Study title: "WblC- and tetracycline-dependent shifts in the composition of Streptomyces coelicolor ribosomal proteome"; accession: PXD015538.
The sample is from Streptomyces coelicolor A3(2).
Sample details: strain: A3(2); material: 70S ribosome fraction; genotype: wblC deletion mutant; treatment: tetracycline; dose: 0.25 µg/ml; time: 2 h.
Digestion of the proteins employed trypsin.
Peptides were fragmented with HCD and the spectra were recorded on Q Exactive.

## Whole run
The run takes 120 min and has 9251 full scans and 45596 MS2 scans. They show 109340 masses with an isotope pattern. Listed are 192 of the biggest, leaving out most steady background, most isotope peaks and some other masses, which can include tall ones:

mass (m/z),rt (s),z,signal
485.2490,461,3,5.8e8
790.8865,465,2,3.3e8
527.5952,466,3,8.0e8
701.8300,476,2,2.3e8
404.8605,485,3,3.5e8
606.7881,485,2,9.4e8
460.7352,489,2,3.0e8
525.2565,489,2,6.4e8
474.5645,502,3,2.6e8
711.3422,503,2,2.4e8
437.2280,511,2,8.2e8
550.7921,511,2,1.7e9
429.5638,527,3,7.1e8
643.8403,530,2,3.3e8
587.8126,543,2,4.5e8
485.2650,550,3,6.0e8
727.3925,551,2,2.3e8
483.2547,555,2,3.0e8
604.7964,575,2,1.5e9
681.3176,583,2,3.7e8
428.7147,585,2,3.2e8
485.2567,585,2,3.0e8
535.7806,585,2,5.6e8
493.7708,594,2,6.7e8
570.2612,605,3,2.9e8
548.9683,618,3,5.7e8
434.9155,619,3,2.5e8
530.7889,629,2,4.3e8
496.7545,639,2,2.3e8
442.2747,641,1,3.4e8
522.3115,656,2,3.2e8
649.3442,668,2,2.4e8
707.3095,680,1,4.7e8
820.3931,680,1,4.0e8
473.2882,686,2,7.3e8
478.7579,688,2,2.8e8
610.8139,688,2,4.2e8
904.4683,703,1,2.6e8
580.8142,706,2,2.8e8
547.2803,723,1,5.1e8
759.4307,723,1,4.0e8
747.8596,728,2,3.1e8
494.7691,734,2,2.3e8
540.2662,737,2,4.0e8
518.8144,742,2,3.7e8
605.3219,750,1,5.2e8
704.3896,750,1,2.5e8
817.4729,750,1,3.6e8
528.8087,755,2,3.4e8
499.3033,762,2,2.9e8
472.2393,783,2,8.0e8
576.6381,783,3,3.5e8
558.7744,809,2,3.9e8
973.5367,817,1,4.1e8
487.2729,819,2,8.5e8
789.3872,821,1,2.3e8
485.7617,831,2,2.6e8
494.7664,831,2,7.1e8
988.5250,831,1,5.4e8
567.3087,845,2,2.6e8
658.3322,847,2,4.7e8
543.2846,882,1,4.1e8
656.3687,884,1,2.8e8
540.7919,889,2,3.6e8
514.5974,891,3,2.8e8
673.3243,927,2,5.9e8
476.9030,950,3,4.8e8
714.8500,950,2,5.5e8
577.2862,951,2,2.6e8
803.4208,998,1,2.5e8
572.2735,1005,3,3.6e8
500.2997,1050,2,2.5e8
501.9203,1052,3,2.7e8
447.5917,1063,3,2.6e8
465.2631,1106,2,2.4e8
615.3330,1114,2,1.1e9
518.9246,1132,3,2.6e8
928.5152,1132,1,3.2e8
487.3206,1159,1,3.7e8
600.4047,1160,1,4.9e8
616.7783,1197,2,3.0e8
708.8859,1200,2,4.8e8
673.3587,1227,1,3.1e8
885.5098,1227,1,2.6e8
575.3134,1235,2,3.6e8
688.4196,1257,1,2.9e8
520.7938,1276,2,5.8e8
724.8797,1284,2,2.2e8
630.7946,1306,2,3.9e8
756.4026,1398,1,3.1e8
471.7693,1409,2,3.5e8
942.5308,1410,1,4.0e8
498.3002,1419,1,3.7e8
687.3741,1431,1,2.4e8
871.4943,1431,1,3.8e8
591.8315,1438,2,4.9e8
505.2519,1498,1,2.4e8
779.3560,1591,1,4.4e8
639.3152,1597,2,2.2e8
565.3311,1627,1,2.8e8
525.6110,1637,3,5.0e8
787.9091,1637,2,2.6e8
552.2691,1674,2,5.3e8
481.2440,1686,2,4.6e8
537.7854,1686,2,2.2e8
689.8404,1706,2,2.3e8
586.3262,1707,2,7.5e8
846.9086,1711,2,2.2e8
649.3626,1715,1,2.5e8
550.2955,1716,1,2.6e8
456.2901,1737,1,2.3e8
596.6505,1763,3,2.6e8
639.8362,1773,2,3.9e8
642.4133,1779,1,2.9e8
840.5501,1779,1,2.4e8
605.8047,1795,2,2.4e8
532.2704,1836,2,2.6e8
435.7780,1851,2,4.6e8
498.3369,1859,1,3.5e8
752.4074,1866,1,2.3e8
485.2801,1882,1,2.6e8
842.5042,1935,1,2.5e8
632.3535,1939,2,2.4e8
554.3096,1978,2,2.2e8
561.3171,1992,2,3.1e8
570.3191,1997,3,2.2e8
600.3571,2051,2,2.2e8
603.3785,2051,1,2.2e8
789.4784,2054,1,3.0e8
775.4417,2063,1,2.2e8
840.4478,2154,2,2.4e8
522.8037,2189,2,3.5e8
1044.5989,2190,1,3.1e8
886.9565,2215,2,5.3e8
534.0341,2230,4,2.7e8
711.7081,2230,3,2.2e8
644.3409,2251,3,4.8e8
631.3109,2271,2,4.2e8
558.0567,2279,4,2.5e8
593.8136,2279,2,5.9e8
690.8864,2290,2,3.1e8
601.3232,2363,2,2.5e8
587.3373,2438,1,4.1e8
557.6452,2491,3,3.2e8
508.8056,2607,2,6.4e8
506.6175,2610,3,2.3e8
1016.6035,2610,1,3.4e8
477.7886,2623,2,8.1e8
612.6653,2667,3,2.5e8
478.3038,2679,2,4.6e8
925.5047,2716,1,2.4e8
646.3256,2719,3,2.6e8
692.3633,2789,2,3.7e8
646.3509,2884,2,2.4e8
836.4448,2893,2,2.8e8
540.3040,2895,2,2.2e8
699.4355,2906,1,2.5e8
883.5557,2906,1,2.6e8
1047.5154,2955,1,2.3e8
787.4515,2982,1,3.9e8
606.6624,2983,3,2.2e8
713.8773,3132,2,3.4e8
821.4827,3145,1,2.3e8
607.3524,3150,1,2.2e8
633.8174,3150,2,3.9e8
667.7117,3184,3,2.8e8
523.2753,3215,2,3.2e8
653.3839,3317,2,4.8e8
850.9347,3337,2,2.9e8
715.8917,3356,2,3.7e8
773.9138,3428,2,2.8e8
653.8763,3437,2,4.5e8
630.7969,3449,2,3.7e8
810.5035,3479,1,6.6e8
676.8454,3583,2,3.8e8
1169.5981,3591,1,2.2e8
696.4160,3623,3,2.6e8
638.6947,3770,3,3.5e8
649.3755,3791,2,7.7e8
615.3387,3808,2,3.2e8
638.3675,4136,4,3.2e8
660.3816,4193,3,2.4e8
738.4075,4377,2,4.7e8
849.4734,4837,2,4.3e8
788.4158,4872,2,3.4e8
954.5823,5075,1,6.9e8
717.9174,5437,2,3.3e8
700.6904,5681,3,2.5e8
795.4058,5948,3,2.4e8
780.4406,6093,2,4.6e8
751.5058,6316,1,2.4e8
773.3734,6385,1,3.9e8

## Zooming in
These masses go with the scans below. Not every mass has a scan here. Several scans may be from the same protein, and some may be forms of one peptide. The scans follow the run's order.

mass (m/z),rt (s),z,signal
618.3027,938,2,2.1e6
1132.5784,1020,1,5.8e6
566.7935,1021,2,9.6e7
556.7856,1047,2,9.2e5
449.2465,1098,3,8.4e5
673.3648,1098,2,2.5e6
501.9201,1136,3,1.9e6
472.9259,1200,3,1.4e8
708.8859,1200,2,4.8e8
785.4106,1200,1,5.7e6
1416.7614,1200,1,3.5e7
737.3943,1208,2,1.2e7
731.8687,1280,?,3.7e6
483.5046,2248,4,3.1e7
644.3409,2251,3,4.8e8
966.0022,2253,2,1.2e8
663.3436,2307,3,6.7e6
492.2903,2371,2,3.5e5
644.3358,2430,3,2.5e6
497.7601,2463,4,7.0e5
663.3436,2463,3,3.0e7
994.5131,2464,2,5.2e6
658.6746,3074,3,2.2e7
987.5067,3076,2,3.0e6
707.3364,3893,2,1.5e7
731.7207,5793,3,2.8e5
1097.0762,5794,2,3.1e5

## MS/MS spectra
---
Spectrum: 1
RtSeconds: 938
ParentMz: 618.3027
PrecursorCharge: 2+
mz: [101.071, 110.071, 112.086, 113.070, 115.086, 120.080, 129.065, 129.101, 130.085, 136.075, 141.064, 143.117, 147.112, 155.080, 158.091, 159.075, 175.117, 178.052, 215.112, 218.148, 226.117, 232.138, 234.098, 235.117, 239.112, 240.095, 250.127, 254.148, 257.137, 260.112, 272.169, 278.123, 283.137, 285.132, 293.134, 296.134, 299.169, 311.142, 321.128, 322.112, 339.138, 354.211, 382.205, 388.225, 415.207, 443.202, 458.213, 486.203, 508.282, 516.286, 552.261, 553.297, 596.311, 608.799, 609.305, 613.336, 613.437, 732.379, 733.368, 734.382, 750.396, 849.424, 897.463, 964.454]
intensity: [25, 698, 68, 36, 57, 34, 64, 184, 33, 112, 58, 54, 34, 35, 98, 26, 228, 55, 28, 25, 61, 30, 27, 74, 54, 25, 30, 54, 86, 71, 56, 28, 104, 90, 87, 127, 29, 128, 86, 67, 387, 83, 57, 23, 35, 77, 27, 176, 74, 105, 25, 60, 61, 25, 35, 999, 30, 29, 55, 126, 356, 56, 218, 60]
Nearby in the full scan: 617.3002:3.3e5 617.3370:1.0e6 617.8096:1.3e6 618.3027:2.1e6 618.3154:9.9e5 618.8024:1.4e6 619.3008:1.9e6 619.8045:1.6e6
Best hit: GTLDDSVQTTAK, high
Source protein: DNA topoisomerase (ATP-hydrolyzing) (SCO5836, O50510)
Peak identities: y1-H2O at 129.101 | y9 at 964.454 | b2-H2O at 141.064 | y8 at 849.424 | b3-H2O at 254.148 | precursor-H2O²⁺ at 609.305 | y1 at 147.112 | y1-NH3 at 130.085 | b2 at 159.075 | imm(Q) at 101.071 | y2 at 218.148

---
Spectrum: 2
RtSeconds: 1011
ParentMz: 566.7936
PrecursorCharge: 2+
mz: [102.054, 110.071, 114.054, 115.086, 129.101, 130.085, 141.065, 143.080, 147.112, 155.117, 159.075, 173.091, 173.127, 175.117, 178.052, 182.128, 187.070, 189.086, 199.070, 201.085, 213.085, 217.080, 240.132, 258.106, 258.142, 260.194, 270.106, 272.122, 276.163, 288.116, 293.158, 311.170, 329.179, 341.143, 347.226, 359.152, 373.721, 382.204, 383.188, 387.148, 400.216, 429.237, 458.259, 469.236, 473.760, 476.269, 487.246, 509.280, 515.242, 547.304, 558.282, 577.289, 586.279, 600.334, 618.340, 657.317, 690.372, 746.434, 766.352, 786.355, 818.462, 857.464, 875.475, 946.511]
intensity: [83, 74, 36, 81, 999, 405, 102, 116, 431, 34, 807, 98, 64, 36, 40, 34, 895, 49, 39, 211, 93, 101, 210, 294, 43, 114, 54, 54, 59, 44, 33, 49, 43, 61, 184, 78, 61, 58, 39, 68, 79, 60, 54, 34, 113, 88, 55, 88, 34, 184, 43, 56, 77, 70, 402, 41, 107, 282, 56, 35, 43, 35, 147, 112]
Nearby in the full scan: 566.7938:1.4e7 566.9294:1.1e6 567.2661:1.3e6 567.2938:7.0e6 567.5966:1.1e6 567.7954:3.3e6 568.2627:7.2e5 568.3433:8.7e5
Best hit: DAAEKAAESLK, very high
Source protein: Large ribosomal subunit protein bL12 (rplL, P41102)
Peak identities: y1-H2O at 129.101 | b2 at 187.070 | a2 at 159.075 | y1 at 147.112 | y1-NH3 at 130.085 | y6 at 618.340 | b3 at 258.106 | y7 at 746.434 | AE internal at 201.085 | EK-H2O internal at 240.132 | y5 at 547.304 | y3 at 347.226 | y8 at 875.475 | AA internal at 143.080 | y2 at 260.194 | y9²⁺ at 473.760 | y9 at 946.511 | ES internal at 217.080 | AE-CO internal at 173.091 | y4 at 476.269 | y10²⁺ at 509.280 | imm(E) at 102.054 | AA-CO internal at 115.086 | AAEK internal at 400.216 | a4 at 359.152 | b6 at 586.279 | y6-H2O at 600.334 | b4 at 387.148 | y7²⁺ at 373.721 | y8-H2O²⁺ at 429.237 | a5 at 487.246 | y4-H2O at 458.259 | AES-H2O internal at 270.106 | AAE internal at 272.122 | ES-CO internal at 189.086 | AEK-H2O internal at 311.170 | AES internal at 288.116 | AEK internal at 329.179 | precursor-NH3²⁺ at 558.282 | EK internal at 258.142 | b7 at 657.317 | ES-H2O internal at 199.070 | b8 at 786.355 | y8-H2O at 857.464 | b5 at 515.242

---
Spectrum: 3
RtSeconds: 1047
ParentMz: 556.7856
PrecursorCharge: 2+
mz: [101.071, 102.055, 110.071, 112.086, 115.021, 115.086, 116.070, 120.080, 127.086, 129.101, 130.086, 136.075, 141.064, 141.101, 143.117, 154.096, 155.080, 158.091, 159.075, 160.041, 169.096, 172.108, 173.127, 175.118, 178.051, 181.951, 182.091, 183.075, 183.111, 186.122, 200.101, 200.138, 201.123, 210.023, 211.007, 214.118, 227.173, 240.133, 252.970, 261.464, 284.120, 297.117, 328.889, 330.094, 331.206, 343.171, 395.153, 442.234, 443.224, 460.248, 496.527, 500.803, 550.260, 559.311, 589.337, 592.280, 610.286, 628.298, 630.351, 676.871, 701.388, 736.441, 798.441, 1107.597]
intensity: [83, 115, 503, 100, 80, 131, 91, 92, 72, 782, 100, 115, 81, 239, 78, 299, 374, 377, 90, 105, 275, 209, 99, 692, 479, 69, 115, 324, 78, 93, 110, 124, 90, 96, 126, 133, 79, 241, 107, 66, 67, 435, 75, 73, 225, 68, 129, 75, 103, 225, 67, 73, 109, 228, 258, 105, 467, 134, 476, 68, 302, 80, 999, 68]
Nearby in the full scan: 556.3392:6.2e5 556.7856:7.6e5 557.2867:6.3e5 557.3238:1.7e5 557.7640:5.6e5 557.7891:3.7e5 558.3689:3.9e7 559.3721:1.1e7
Best hit: QADPAAVEGVR, very high
Source protein: Oligopeptide transport system integral membrane protein (SCO5478, O86573)
Peak identities: y8 at 798.441 | y1 at 175.118 | y6 at 630.351 | b3-H2O at 297.117 | y1-NH3 at 158.091 | b2-NH3 at 183.075 | y7 at 701.388 | PA internal at 169.096 | PAA internal at 240.133 | PA-CO internal at 141.101 | y5 at 559.311 | y3 at 331.206 | y4 at 460.248 | a2 at 172.108 | b4-NH3 at 395.153 | imm(E) at 102.055 | b2-H2O at 182.091 | b2 at 200.101 | y4-NH3 at 443.224 | imm(R-NH3) at 112.086 | a1 at 101.071 | y4-H2O at 442.234 | ADP internal at 284.120

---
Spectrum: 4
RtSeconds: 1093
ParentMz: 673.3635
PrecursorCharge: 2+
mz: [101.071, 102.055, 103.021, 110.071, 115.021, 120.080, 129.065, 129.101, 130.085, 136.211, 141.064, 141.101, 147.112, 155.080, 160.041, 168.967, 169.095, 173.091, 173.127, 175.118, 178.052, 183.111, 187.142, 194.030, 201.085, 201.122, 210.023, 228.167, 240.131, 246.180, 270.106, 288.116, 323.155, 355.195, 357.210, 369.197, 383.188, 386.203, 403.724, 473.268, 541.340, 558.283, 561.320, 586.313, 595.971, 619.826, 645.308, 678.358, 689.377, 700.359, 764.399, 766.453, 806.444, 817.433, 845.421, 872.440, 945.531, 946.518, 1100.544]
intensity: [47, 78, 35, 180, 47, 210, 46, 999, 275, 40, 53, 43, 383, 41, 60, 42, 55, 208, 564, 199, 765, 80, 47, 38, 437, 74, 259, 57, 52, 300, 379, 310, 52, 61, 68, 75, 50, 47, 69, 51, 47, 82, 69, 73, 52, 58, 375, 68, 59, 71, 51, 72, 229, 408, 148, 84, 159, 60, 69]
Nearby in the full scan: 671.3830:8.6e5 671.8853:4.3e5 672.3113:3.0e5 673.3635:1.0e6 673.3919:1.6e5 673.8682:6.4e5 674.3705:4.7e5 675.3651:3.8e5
Best hit: AESLKGAGASVEVK, very high
Source protein: Large ribosomal subunit protein bL12 (rplL, P41102)
Peak identities: y1-H2O at 129.101 | b2 at 201.085 | y9 at 817.433 | y1 at 147.112 | b3-H2O at 270.106 | b3 at 288.116 | y2 at 246.180 | y1-NH3 at 130.085 | a2 at 173.091 | y10 at 945.531 | b10 at 872.440 | imm(E) at 102.055 | b6 at 586.313 | y5 at 561.320 | b12 at 1100.544 | y3-H2O at 357.210 | y7 at 689.377 | y2-H2O at 228.167 | y10²⁺ at 473.268 | b4-H2O at 383.188

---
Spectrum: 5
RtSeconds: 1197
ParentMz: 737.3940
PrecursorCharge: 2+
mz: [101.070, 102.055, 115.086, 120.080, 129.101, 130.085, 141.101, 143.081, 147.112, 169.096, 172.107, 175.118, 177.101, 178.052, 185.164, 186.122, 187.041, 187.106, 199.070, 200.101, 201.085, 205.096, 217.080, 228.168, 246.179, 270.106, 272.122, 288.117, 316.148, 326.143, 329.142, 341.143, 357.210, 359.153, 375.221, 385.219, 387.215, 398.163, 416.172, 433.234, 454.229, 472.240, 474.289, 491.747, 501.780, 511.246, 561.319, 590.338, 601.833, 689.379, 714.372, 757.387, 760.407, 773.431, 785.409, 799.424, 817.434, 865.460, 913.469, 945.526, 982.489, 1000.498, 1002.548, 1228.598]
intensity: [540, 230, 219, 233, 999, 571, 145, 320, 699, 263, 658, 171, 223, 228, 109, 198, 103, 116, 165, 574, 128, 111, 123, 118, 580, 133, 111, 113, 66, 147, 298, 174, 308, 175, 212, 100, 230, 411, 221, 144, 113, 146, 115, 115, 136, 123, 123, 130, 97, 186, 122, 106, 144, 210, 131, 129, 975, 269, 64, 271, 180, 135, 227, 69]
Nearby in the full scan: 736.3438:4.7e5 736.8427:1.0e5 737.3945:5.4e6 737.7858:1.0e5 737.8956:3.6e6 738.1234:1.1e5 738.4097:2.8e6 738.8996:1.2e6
Best hit: unknown

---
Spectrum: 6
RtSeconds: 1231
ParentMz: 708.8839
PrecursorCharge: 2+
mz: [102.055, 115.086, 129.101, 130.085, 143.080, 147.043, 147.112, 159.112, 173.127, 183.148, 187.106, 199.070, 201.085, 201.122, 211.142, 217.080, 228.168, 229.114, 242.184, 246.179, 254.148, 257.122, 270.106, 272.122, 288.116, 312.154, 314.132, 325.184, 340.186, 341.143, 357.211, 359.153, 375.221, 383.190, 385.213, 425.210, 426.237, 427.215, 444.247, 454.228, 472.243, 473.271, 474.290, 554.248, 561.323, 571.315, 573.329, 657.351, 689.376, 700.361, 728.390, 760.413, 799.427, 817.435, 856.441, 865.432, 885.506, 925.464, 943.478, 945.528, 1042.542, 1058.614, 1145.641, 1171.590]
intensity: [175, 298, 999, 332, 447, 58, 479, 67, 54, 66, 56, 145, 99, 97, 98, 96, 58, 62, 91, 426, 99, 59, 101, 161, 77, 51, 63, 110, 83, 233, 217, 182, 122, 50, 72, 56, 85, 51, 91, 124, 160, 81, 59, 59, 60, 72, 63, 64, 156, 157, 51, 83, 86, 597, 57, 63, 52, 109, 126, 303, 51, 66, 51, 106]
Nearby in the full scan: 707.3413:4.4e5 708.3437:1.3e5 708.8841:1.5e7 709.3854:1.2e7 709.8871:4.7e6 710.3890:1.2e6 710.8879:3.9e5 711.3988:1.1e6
Against scan 4, the neutral mass is about 71.04 Da heavier. Recurring here: scan 4's y1, y2, y5, y7, y9, y10 and y10²⁺. Shifted by that mass: that scan's b2 to 272.122 (b3 here), b3 to 359.153 (b4 here), b6 to 657.351 (b7 here), b10 to 943.478 (b11 here), b12 to 1171.590 (b13 here).
Best hit: AAESLKGAGASVEVK, very high
Source protein: Large ribosomal subunit protein bL12 (rplL, P41102)
Peak identities: y1-H2O at 129.101 | y9 at 817.435 | y1 at 147.112 | b2 at 143.080 | y2 at 246.179 | y1-NH3 at 130.085 | y10 at 945.528 | a2 at 115.086 | b4-H2O at 341.143 | y3-H2O at 357.211 | b4 at 359.153 | imm(E) at 102.055 | b3 at 272.122 | y7 at 689.376 | ES-H2O internal at 199.070 | b11 at 943.478 | b5-H2O at 454.228 | y3 at 375.221 | b11-H2O at 925.464 | b13 at 1171.590 | AES-H2O internal at 270.106 | AE internal at 201.085 | SL internal at 201.122 | ES internal at 217.080 | LK internal at 242.184 | y9-H2O at 799.427 | y8 at 760.413 | y10²⁺ at 473.271 | AES internal at 288.116 | SV-CO internal at 159.112 | y11 at 1058.614 | b7 at 657.351 | y12²⁺ at 573.329 | y5 at 561.323 | GAGA internal at 257.122 | y4 at 474.290 | y2-H2O at 228.168 | b10 at 856.441 | SV internal at 187.106 | SL-CO internal at 173.127 | b12 at 1042.542 | y12 at 1145.641 | b8 at 728.390

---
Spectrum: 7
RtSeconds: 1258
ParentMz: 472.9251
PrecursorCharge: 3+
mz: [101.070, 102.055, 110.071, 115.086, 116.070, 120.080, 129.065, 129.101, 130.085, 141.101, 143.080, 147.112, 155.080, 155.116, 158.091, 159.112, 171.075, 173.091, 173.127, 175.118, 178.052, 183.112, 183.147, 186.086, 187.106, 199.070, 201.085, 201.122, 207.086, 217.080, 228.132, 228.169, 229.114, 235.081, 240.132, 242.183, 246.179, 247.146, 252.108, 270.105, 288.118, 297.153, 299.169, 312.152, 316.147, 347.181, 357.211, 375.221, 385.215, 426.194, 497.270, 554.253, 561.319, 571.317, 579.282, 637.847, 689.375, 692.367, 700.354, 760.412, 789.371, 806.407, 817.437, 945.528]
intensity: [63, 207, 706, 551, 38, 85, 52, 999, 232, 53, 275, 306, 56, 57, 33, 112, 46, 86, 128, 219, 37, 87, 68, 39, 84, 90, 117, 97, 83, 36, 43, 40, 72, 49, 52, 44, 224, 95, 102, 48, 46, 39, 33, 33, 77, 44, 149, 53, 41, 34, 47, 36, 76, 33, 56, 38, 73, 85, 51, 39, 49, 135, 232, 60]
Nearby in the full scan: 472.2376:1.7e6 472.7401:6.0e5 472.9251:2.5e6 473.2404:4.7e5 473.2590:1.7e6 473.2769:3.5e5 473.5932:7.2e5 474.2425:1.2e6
Same neutral mass as scan 6, in a different charge state and at about the same time. Shared peaks include that scan's y1, y2, y3, y5, y7, y8, y9 and y10.
Best hit: AAESLKGAGASVEVK, very high
Source protein: Large ribosomal subunit protein bL12 (rplL, P41102)
Peak identities: y1-H2O at 129.101 | a2 at 115.086 | y1 at 147.112 | b2 at 143.080 | y9 at 817.437 | y1-NH3 at 130.085 | y2 at 246.179 | imm(E) at 102.055 | y3-H2O at 357.211 | SVE internal at 316.147 | y5 at 561.319 | y7 at 689.375 | y10 at 945.528 | y3 at 375.221 | AES-H2O internal at 270.105 | AES internal at 288.118 | y2-H2O at 228.169 | GAG internal at 186.086 | y8 at 760.412 | y13²⁺ at 637.847

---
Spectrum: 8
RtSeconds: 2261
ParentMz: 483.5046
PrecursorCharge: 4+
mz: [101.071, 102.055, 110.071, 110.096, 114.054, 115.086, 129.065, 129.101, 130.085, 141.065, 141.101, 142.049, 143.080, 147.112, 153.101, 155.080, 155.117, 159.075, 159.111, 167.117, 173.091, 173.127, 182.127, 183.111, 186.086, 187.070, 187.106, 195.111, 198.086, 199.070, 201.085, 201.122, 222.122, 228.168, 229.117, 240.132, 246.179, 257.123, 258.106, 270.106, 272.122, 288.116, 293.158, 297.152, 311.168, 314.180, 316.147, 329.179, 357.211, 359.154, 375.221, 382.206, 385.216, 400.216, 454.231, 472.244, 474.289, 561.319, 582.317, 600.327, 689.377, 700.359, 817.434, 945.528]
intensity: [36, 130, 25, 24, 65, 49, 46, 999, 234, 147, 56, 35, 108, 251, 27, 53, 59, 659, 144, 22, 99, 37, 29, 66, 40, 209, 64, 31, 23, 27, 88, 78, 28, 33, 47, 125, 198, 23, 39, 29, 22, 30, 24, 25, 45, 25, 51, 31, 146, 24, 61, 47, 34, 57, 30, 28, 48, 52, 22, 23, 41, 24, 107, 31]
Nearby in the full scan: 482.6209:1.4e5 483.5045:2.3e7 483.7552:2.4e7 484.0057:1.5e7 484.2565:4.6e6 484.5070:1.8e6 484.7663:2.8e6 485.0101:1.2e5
Relative to scan 7, the neutral mass is about 514.24 Da heavier. Recurring here: that scan's y1, y2, y3, y5, y7, y9 and y10.
Best hit: DAAEKAAESLKGAGASVEVK, very high
Source protein: Large ribosomal subunit protein bL12 (rplL, P41102)
Peak identities: y1-H2O at 129.101 | a2 at 159.075 | y1 at 147.112 | y1-NH3 at 130.085 | b2 at 187.070 | y2 at 246.179 | y3-H2O at 357.211 | imm(E) at 102.055 | y9 at 817.434 | y3 at 375.221 | y9-H2O²⁺ at 400.216 | y5 at 561.319 | SVE internal at 316.147 | y4 at 474.289 | AEK-H2O internal at 311.168 | y7 at 689.377 | GAG internal at 186.086 | b3 at 258.106 | y2-H2O at 228.168 | AEK internal at 329.179 | y10 at 945.528 | AES internal at 288.116 | AES-H2O internal at 270.106 | KGAG internal at 314.180 | AAES internal at 359.154 | GAGA internal at 257.123 | AAE internal at 272.122 | y18³⁺ at 582.317

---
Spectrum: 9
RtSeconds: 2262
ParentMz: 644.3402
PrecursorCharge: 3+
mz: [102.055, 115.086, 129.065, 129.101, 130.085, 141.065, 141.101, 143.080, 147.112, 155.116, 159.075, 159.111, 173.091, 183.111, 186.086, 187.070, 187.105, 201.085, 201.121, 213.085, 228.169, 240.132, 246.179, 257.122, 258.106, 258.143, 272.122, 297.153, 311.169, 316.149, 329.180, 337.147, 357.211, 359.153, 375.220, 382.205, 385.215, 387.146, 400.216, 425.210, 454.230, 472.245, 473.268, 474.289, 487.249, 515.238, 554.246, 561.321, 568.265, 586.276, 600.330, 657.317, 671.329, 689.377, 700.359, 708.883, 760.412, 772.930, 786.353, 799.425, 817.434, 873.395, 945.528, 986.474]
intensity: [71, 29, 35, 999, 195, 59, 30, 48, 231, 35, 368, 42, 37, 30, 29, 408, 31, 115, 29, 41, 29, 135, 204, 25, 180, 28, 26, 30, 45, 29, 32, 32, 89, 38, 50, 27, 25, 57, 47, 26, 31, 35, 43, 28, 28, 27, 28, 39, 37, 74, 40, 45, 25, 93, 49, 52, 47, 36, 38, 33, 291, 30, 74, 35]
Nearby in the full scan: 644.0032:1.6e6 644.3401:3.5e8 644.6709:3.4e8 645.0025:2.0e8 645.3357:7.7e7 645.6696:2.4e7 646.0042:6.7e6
The same neutral mass as scan 8, in a different charge state and at about the same time. Recurring here: scan 8's y1, y2, y3, y4, y5, y7, y9 and y10.
Best hit: DAAEKAAESLKGAGASVEVK, very high
Source protein: Large ribosomal subunit protein bL12 (rplL, P41102)
Peak identities: y1-H2O at 129.101 | b2 at 187.070 | a2 at 159.075 | y9 at 817.434 | y1 at 147.112 | y2 at 246.179 | y1-NH3 at 130.085 | b3 at 258.106 | EK-H2O internal at 240.132 | AE internal at 201.085 | y7 at 689.377 | y3-H2O at 357.211 | y10 at 945.528 | b6 at 586.276 | imm(E) at 102.055 | b4 at 387.146 | y15²⁺ at 708.883 | y3 at 375.220 | AA internal at 143.080 | y9-H2O²⁺ at 400.216 | y8 at 760.412 | AEK-H2O internal at 311.169 | b7 at 657.317 | y10²⁺ at 473.268 | SV-CO internal at 159.111 | y5 at 561.321 | a4 at 359.153 | b8 at 786.353 | AE-CO internal at 173.091 | b6-H2O at 568.265 | y16²⁺ at 772.930 | GA internal at 129.065 | b10 at 986.474 | y9-H2O at 799.425 | AEK internal at 329.180 | SV internal at 187.105 | b9 at 873.395 | SL-H2O internal at 183.111 | y2-H2O at 228.169 | GAG internal at 186.086 | AA-CO internal at 115.086 | SL internal at 201.121 | SVE internal at 316.149 | a5 at 487.249 | y4 at 474.289 | EK internal at 258.143 | b5 at 515.238 | AAE internal at 272.122 | GAGA internal at 257.122

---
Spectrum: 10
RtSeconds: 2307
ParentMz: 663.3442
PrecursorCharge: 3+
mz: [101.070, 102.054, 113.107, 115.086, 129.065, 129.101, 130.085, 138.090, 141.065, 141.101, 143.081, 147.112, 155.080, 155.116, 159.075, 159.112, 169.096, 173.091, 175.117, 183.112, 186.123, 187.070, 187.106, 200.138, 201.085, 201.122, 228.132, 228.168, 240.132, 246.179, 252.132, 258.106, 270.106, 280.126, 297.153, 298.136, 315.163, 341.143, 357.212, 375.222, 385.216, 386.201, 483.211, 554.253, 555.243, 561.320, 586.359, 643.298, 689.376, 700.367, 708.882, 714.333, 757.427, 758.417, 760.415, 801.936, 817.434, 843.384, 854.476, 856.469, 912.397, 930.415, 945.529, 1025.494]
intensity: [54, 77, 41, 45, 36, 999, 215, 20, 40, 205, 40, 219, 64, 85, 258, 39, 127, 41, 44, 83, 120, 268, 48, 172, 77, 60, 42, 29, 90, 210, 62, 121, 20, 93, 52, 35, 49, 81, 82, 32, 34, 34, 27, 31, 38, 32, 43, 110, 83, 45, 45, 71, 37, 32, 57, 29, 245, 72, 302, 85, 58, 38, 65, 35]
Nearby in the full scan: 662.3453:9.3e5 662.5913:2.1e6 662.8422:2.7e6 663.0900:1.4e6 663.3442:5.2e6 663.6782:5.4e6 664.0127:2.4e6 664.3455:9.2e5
Against scan 9, this peptide measures about 57.01 Da heavier. Recurring here: scan 9's y2, y3, y5, y7, y8, y9, y10 and y15²⁺. Moved by the same mass: scan 9's b6 to 643.298, b7 to 714.333, b8 to 843.384, b9 to 930.415.
Best hit: DAAEK(cam)AAESLKGAGASVEVK, low; DAAE(cam)KAAESLKGAGASVEVK, very low
Too few site-determining ions to place the modification firmly.
Source protein: Large ribosomal subunit protein bL12 (rplL, P41102), if the peptide is right
Peak identities (top candidate): y1-H2O at 129.101 | b2 at 187.070 | a2 at 159.075 | y9 at 817.434 | y1 at 147.112 | y1-NH3 at 130.085 | y2 at 246.179 | b3 at 258.106 | b6 at 643.298 | y7 at 689.376 | y3-H2O at 357.212 | imm(E) at 102.054 | b8 at 843.384 | b7 at 714.333 | y10 at 945.529 | b9-H2O at 912.397 | y8 at 760.415 | GASV internal at 315.163 | y15²⁺ at 708.882 | y15-NH3²⁺ at 700.367 | b9 at 930.415 | AEK(cam) internal at 386.201 | y3 at 375.222 | y5 at 561.320 | b5-H2O at 554.253 | y2-H2O at 228.168

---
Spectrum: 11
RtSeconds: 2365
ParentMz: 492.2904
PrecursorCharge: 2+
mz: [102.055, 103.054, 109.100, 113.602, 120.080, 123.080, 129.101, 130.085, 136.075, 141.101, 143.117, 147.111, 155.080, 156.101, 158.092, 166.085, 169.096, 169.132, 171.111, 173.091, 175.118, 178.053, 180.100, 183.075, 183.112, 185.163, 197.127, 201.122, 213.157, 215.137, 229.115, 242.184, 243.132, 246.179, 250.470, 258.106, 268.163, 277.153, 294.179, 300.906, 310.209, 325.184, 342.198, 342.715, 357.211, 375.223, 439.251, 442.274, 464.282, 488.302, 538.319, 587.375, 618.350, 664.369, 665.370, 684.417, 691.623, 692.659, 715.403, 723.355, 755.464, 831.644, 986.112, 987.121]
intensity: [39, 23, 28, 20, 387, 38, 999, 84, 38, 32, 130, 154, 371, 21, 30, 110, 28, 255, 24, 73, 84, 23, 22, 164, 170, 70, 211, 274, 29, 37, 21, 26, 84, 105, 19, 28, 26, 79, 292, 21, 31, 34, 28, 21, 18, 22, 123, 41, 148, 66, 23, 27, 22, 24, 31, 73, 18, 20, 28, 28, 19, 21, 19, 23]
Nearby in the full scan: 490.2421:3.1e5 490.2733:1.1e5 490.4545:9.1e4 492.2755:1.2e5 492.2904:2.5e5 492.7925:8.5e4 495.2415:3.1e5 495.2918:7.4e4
Best hit: EVAPVIEVK, very high
Source protein: Possible binding-protein-dependent transport lipoprotein (SCO7399, Q9L178)
Peak identities: y1-H2O at 129.101 | a2 at 201.122 | y1 at 147.111 | y2 at 246.179 | y1-NH3 at 130.085 | y6 at 684.417 | y4 at 488.302 | a1 at 102.055 | y5 at 587.375 | y3 at 375.223 | y6²⁺ at 342.715 | b2 at 229.115 | y7 at 755.464 | y3-H2O at 357.211

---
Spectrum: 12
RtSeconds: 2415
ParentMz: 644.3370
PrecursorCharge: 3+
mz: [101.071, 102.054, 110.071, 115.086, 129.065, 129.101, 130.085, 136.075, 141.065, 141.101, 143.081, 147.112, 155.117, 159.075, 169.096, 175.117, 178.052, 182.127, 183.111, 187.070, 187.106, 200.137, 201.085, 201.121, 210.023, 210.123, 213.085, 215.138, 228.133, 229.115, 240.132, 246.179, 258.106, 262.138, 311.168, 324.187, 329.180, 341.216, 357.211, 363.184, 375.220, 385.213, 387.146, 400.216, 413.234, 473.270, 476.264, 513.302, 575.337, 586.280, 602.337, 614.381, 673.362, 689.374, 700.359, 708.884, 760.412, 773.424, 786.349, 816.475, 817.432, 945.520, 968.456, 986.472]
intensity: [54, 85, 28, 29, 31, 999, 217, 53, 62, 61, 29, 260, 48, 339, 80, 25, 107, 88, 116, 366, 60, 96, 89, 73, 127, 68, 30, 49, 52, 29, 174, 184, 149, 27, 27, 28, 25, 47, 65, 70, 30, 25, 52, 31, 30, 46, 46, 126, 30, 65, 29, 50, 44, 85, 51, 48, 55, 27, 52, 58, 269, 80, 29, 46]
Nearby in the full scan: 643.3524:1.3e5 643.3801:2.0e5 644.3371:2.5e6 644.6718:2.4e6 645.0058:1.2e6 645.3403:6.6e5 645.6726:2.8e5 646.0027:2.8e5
The same neutral mass as scan 8, at another charge, but 3 min later. Shared peaks include scan 8's b2, b3, y1, y2, y3, y7, y9 and y10.
Best hit: DAAEKAAESLKGAGASVEVK, very high
Source protein: Large ribosomal subunit protein bL12 (rplL, P41102)
Peak identities: y1-H2O at 129.101 | b2 at 187.070 | a2 at 159.075 | y9 at 817.432 | y1 at 147.112 | y1-NH3 at 130.085 | y2 at 246.179 | b3 at 258.106 | SL-H2O internal at 183.111 | KA internal at 200.137 | AE internal at 201.085 | imm(E) at 102.054 | y7 at 689.374 | y10 at 945.520 | SV-H2O internal at 169.096 | SL internal at 201.121 | b6 at 586.280 | y3-H2O at 357.211 | SV internal at 187.106 | y8 at 760.412 | GA-CO internal at 101.071 | b8 at 786.349 | b4 at 387.146 | y15-NH3²⁺ at 700.359 | y15²⁺ at 708.884 | b10 at 986.472 | y10²⁺ at 473.270 | y14²⁺ at 673.362 | GA internal at 129.065 | y9-H2O²⁺ at 400.216 | y3 at 375.220 | AA internal at 143.081 | VE internal at 229.115 | b10-H2O at 968.456 | AA-CO internal at 115.086 | AEK-H2O internal at 311.168 | AEK internal at 329.180

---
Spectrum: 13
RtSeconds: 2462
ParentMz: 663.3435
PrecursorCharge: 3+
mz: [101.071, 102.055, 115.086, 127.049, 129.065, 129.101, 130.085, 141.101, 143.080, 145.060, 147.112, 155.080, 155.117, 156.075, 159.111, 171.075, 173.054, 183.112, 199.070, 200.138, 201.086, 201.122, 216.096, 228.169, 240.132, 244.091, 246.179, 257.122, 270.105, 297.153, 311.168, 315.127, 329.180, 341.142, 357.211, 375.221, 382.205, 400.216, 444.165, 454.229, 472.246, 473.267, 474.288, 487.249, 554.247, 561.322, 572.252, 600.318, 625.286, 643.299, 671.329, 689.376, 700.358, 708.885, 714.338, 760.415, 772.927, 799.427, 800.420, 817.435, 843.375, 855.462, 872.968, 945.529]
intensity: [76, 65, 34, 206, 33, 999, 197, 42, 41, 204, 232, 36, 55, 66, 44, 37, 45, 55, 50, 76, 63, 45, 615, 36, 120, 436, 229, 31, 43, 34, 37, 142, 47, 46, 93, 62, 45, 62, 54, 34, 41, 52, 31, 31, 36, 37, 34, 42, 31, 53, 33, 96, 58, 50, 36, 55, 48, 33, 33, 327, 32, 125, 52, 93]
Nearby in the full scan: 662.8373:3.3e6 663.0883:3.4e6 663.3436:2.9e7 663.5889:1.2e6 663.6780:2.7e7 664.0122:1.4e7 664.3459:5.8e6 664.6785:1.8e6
Against scan 9, the neutral mass is about 57.01 Da heavier. Recurring here: that scan's y5, y7, y8, y9, y10, y10²⁺, y15²⁺ and y16²⁺. Shifted by that mass: scan 9's b4 to 444.165, b6 to 643.299, b7 to 714.338, b8 to 843.375.
Best hit: (cam)-DAAEKAAESLKGAGASVEVK, high
Source protein: Large ribosomal subunit protein bL12 (rplL, P41102)
Peak identities: y1-H2O at 129.101 | a2 at 216.096 | b2 at 244.091 | y9 at 817.435 | y1 at 147.112 | y2 at 246.179 | a1 at 145.060 | y1-NH3 at 130.085 | b3 at 315.127 | y7 at 689.376 | y10 at 945.529 | y3-H2O at 357.211 | KA internal at 200.138 | GA-CO internal at 101.071 | imm(E) at 102.055 | AE internal at 201.086 | y9-H2O²⁺ at 400.216 | y3 at 375.221 | SL-H2O internal at 183.112 | y8 at 760.415 | b4 at 444.165 | b6 at 643.299 | y18²⁺ at 872.968 | y10²⁺ at 473.267 | y15²⁺ at 708.885 | y16²⁺ at 772.927 | AEK internal at 329.180 | b1 at 173.054 | SL internal at 201.122 | AA internal at 143.080 | AEK-H2O internal at 311.168 | y5 at 561.322 | y2-H2O at 228.169 | b7 at 714.338 | b5-H2O at 554.247 | AA-CO internal at 115.086 | GA internal at 129.065 | y9-H2O at 799.427 | b8 at 843.375 | GAGA internal at 257.122 | b6-H2O at 625.286 | y4 at 474.288

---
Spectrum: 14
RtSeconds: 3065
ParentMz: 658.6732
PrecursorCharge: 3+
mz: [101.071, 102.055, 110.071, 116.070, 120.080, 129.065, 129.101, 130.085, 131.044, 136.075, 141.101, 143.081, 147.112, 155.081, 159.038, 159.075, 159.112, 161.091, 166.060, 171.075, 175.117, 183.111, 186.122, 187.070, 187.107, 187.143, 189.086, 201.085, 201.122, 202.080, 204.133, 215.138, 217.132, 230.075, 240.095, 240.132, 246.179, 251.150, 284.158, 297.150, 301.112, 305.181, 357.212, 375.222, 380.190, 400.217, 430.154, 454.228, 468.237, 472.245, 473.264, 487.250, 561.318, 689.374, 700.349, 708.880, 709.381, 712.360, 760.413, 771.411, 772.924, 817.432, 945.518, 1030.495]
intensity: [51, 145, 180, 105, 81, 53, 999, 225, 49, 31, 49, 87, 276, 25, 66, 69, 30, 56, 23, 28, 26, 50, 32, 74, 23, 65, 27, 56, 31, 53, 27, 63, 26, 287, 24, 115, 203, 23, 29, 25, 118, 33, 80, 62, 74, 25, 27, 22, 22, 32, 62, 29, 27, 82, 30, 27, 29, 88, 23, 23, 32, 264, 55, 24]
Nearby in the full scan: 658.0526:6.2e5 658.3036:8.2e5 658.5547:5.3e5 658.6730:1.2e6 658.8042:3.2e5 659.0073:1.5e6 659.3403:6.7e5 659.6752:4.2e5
Relative to scan 13, the neutral mass is about 14.01 Da lighter. Shared peaks include scan 13's y5, y7, y8, y9, y10, y10²⁺, y15²⁺ and y16²⁺. Shifted by that mass: scan 13's b1 to 159.038, b2 to 230.075, b3 to 301.112, b4 to 430.154.
Best hit: (carb)-DAAEKAAESLKGAGASVEVK, high
Source protein: Large ribosomal subunit protein bL12 (rplL, P41102)
Peak identities: y1-H2O at 129.101 | b2 at 230.075 | y1 at 147.112 | y9 at 817.432 | y1-NH3 at 130.085 | y2 at 246.179 | imm(E) at 102.055 | b3 at 301.112 | y7 at 689.374 | y3-H2O at 357.212 | b1 at 159.038 | y10²⁺ at 473.264 | y3 at 375.222 | y10 at 945.518 | a2 at 202.080 | a1 at 131.044 | y16²⁺ at 772.924 | y15²⁺ M+1 at 709.381 | y5 at 561.318 | b4 at 430.154 | y15²⁺ at 708.880 | y9-H2O²⁺ at 400.217 | y8 at 760.413

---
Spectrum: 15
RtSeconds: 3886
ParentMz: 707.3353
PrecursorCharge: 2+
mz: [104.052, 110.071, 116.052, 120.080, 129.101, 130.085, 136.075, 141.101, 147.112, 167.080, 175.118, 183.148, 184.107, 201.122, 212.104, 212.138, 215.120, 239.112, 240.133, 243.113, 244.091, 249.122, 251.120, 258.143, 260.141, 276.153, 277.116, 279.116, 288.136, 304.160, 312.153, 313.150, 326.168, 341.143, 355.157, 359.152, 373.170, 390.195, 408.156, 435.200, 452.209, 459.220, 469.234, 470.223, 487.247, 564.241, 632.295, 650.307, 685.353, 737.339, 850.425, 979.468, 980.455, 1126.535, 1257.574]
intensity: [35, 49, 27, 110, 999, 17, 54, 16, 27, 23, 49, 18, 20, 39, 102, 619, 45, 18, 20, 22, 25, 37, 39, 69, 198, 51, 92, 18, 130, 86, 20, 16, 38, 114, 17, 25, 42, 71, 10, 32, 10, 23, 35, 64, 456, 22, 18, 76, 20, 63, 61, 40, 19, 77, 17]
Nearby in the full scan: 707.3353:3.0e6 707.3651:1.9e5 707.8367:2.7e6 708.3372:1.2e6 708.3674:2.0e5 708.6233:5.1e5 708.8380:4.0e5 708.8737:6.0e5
Best hit: none found

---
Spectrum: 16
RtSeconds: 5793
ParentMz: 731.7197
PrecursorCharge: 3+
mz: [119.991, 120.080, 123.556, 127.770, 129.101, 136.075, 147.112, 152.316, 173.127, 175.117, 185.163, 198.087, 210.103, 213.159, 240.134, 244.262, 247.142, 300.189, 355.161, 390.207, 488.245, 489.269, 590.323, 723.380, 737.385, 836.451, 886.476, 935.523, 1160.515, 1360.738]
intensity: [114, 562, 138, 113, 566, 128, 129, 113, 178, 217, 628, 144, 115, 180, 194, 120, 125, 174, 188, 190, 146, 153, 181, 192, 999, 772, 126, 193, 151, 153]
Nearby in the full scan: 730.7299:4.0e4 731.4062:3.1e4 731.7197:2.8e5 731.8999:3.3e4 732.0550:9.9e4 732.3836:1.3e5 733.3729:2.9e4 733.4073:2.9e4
Best hit: VISFTAVDPAADAVVFTVAGSR, high
Source protein: DNA topoisomerase (ATP-hydrolyzing) (SCO5836, O50510)
Peak identities: y7 at 737.385 | y8 at 836.451 | a2 at 185.163 | imm(F) at 120.080 | y1 at 175.117 | PAA internal at 240.134 | y9 at 935.523 | y4 at 390.207 | DPAA internal at 355.161 | y6 at 590.323 | b2 at 213.159 | b3 at 300.189 | y5 at 489.269 | y14 at 1360.738 | VF internal at 247.142

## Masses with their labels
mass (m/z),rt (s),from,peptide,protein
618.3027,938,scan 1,GTLDDSVQTTAK,DNA topoisomerase (ATP-hydrolyzing) (O50510)
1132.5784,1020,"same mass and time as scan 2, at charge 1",DAAEKAAESLK,rplL
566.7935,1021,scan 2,DAAEKAAESLK,rplL
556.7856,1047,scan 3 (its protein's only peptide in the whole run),QADPAAVEGVR,Oligopeptide transport system integral membrane protein (O86573) (rests on one peptide)
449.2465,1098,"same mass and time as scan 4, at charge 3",AESLKGAGASVEVK,rplL
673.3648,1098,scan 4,AESLKGAGASVEVK,rplL
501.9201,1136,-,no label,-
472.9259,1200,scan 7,AAESLKGAGASVEVK,rplL
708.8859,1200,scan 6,AAESLKGAGASVEVK,rplL
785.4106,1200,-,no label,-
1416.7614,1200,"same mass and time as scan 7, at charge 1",AAESLKGAGASVEVK,rplL
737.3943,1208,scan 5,no label,-
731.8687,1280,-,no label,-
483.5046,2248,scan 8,DAAEKAAESLKGAGASVEVK,rplL
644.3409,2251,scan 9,DAAEKAAESLKGAGASVEVK,rplL
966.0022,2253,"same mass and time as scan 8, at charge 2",DAAEKAAESLKGAGASVEVK,rplL
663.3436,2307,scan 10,DAAEK(cam)AAESLKGAGASVEVK (uncertain),"rplL, if the peptide is right"
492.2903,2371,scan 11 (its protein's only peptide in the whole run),EVAPVIEVK,Possible binding-protein-dependent transport lipoprotein (Q9L178) (rests on one peptide)
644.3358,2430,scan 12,DAAEKAAESLKGAGASVEVK,rplL
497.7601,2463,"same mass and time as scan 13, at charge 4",(cam)-DAAEKAAESLKGAGASVEVK,rplL
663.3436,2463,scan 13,(cam)-DAAEKAAESLKGAGASVEVK,rplL
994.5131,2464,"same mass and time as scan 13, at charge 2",(cam)-DAAEKAAESLKGAGASVEVK,rplL
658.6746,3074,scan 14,(carb)-DAAEKAAESLKGAGASVEVK,rplL
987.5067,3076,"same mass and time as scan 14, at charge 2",(carb)-DAAEKAAESLKGAGASVEVK,rplL
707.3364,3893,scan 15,no label,-
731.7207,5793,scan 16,VISFTAVDPAADAVVFTVAGSR,DNA topoisomerase (ATP-hydrolyzing) (O50510)
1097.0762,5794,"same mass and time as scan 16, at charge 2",VISFTAVDPAADAVVFTVAGSR,DNA topoisomerase (ATP-hydrolyzing) (O50510)

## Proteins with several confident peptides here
- Scans 1 and 16: 2 peptides of DNA topoisomerase (ATP-hydrolyzing) (SCO5836, O50510). These scans cover residues 709-742 of its 818 residues.
- Scans 2, 4, 6, 7, 8, 9, 12, 13 and 14: 4 peptides of Large ribosomal subunit protein bL12 (rplL, P41102). These scans cover residues 108-127 of its 127 residues. Scan 10 may belong here too.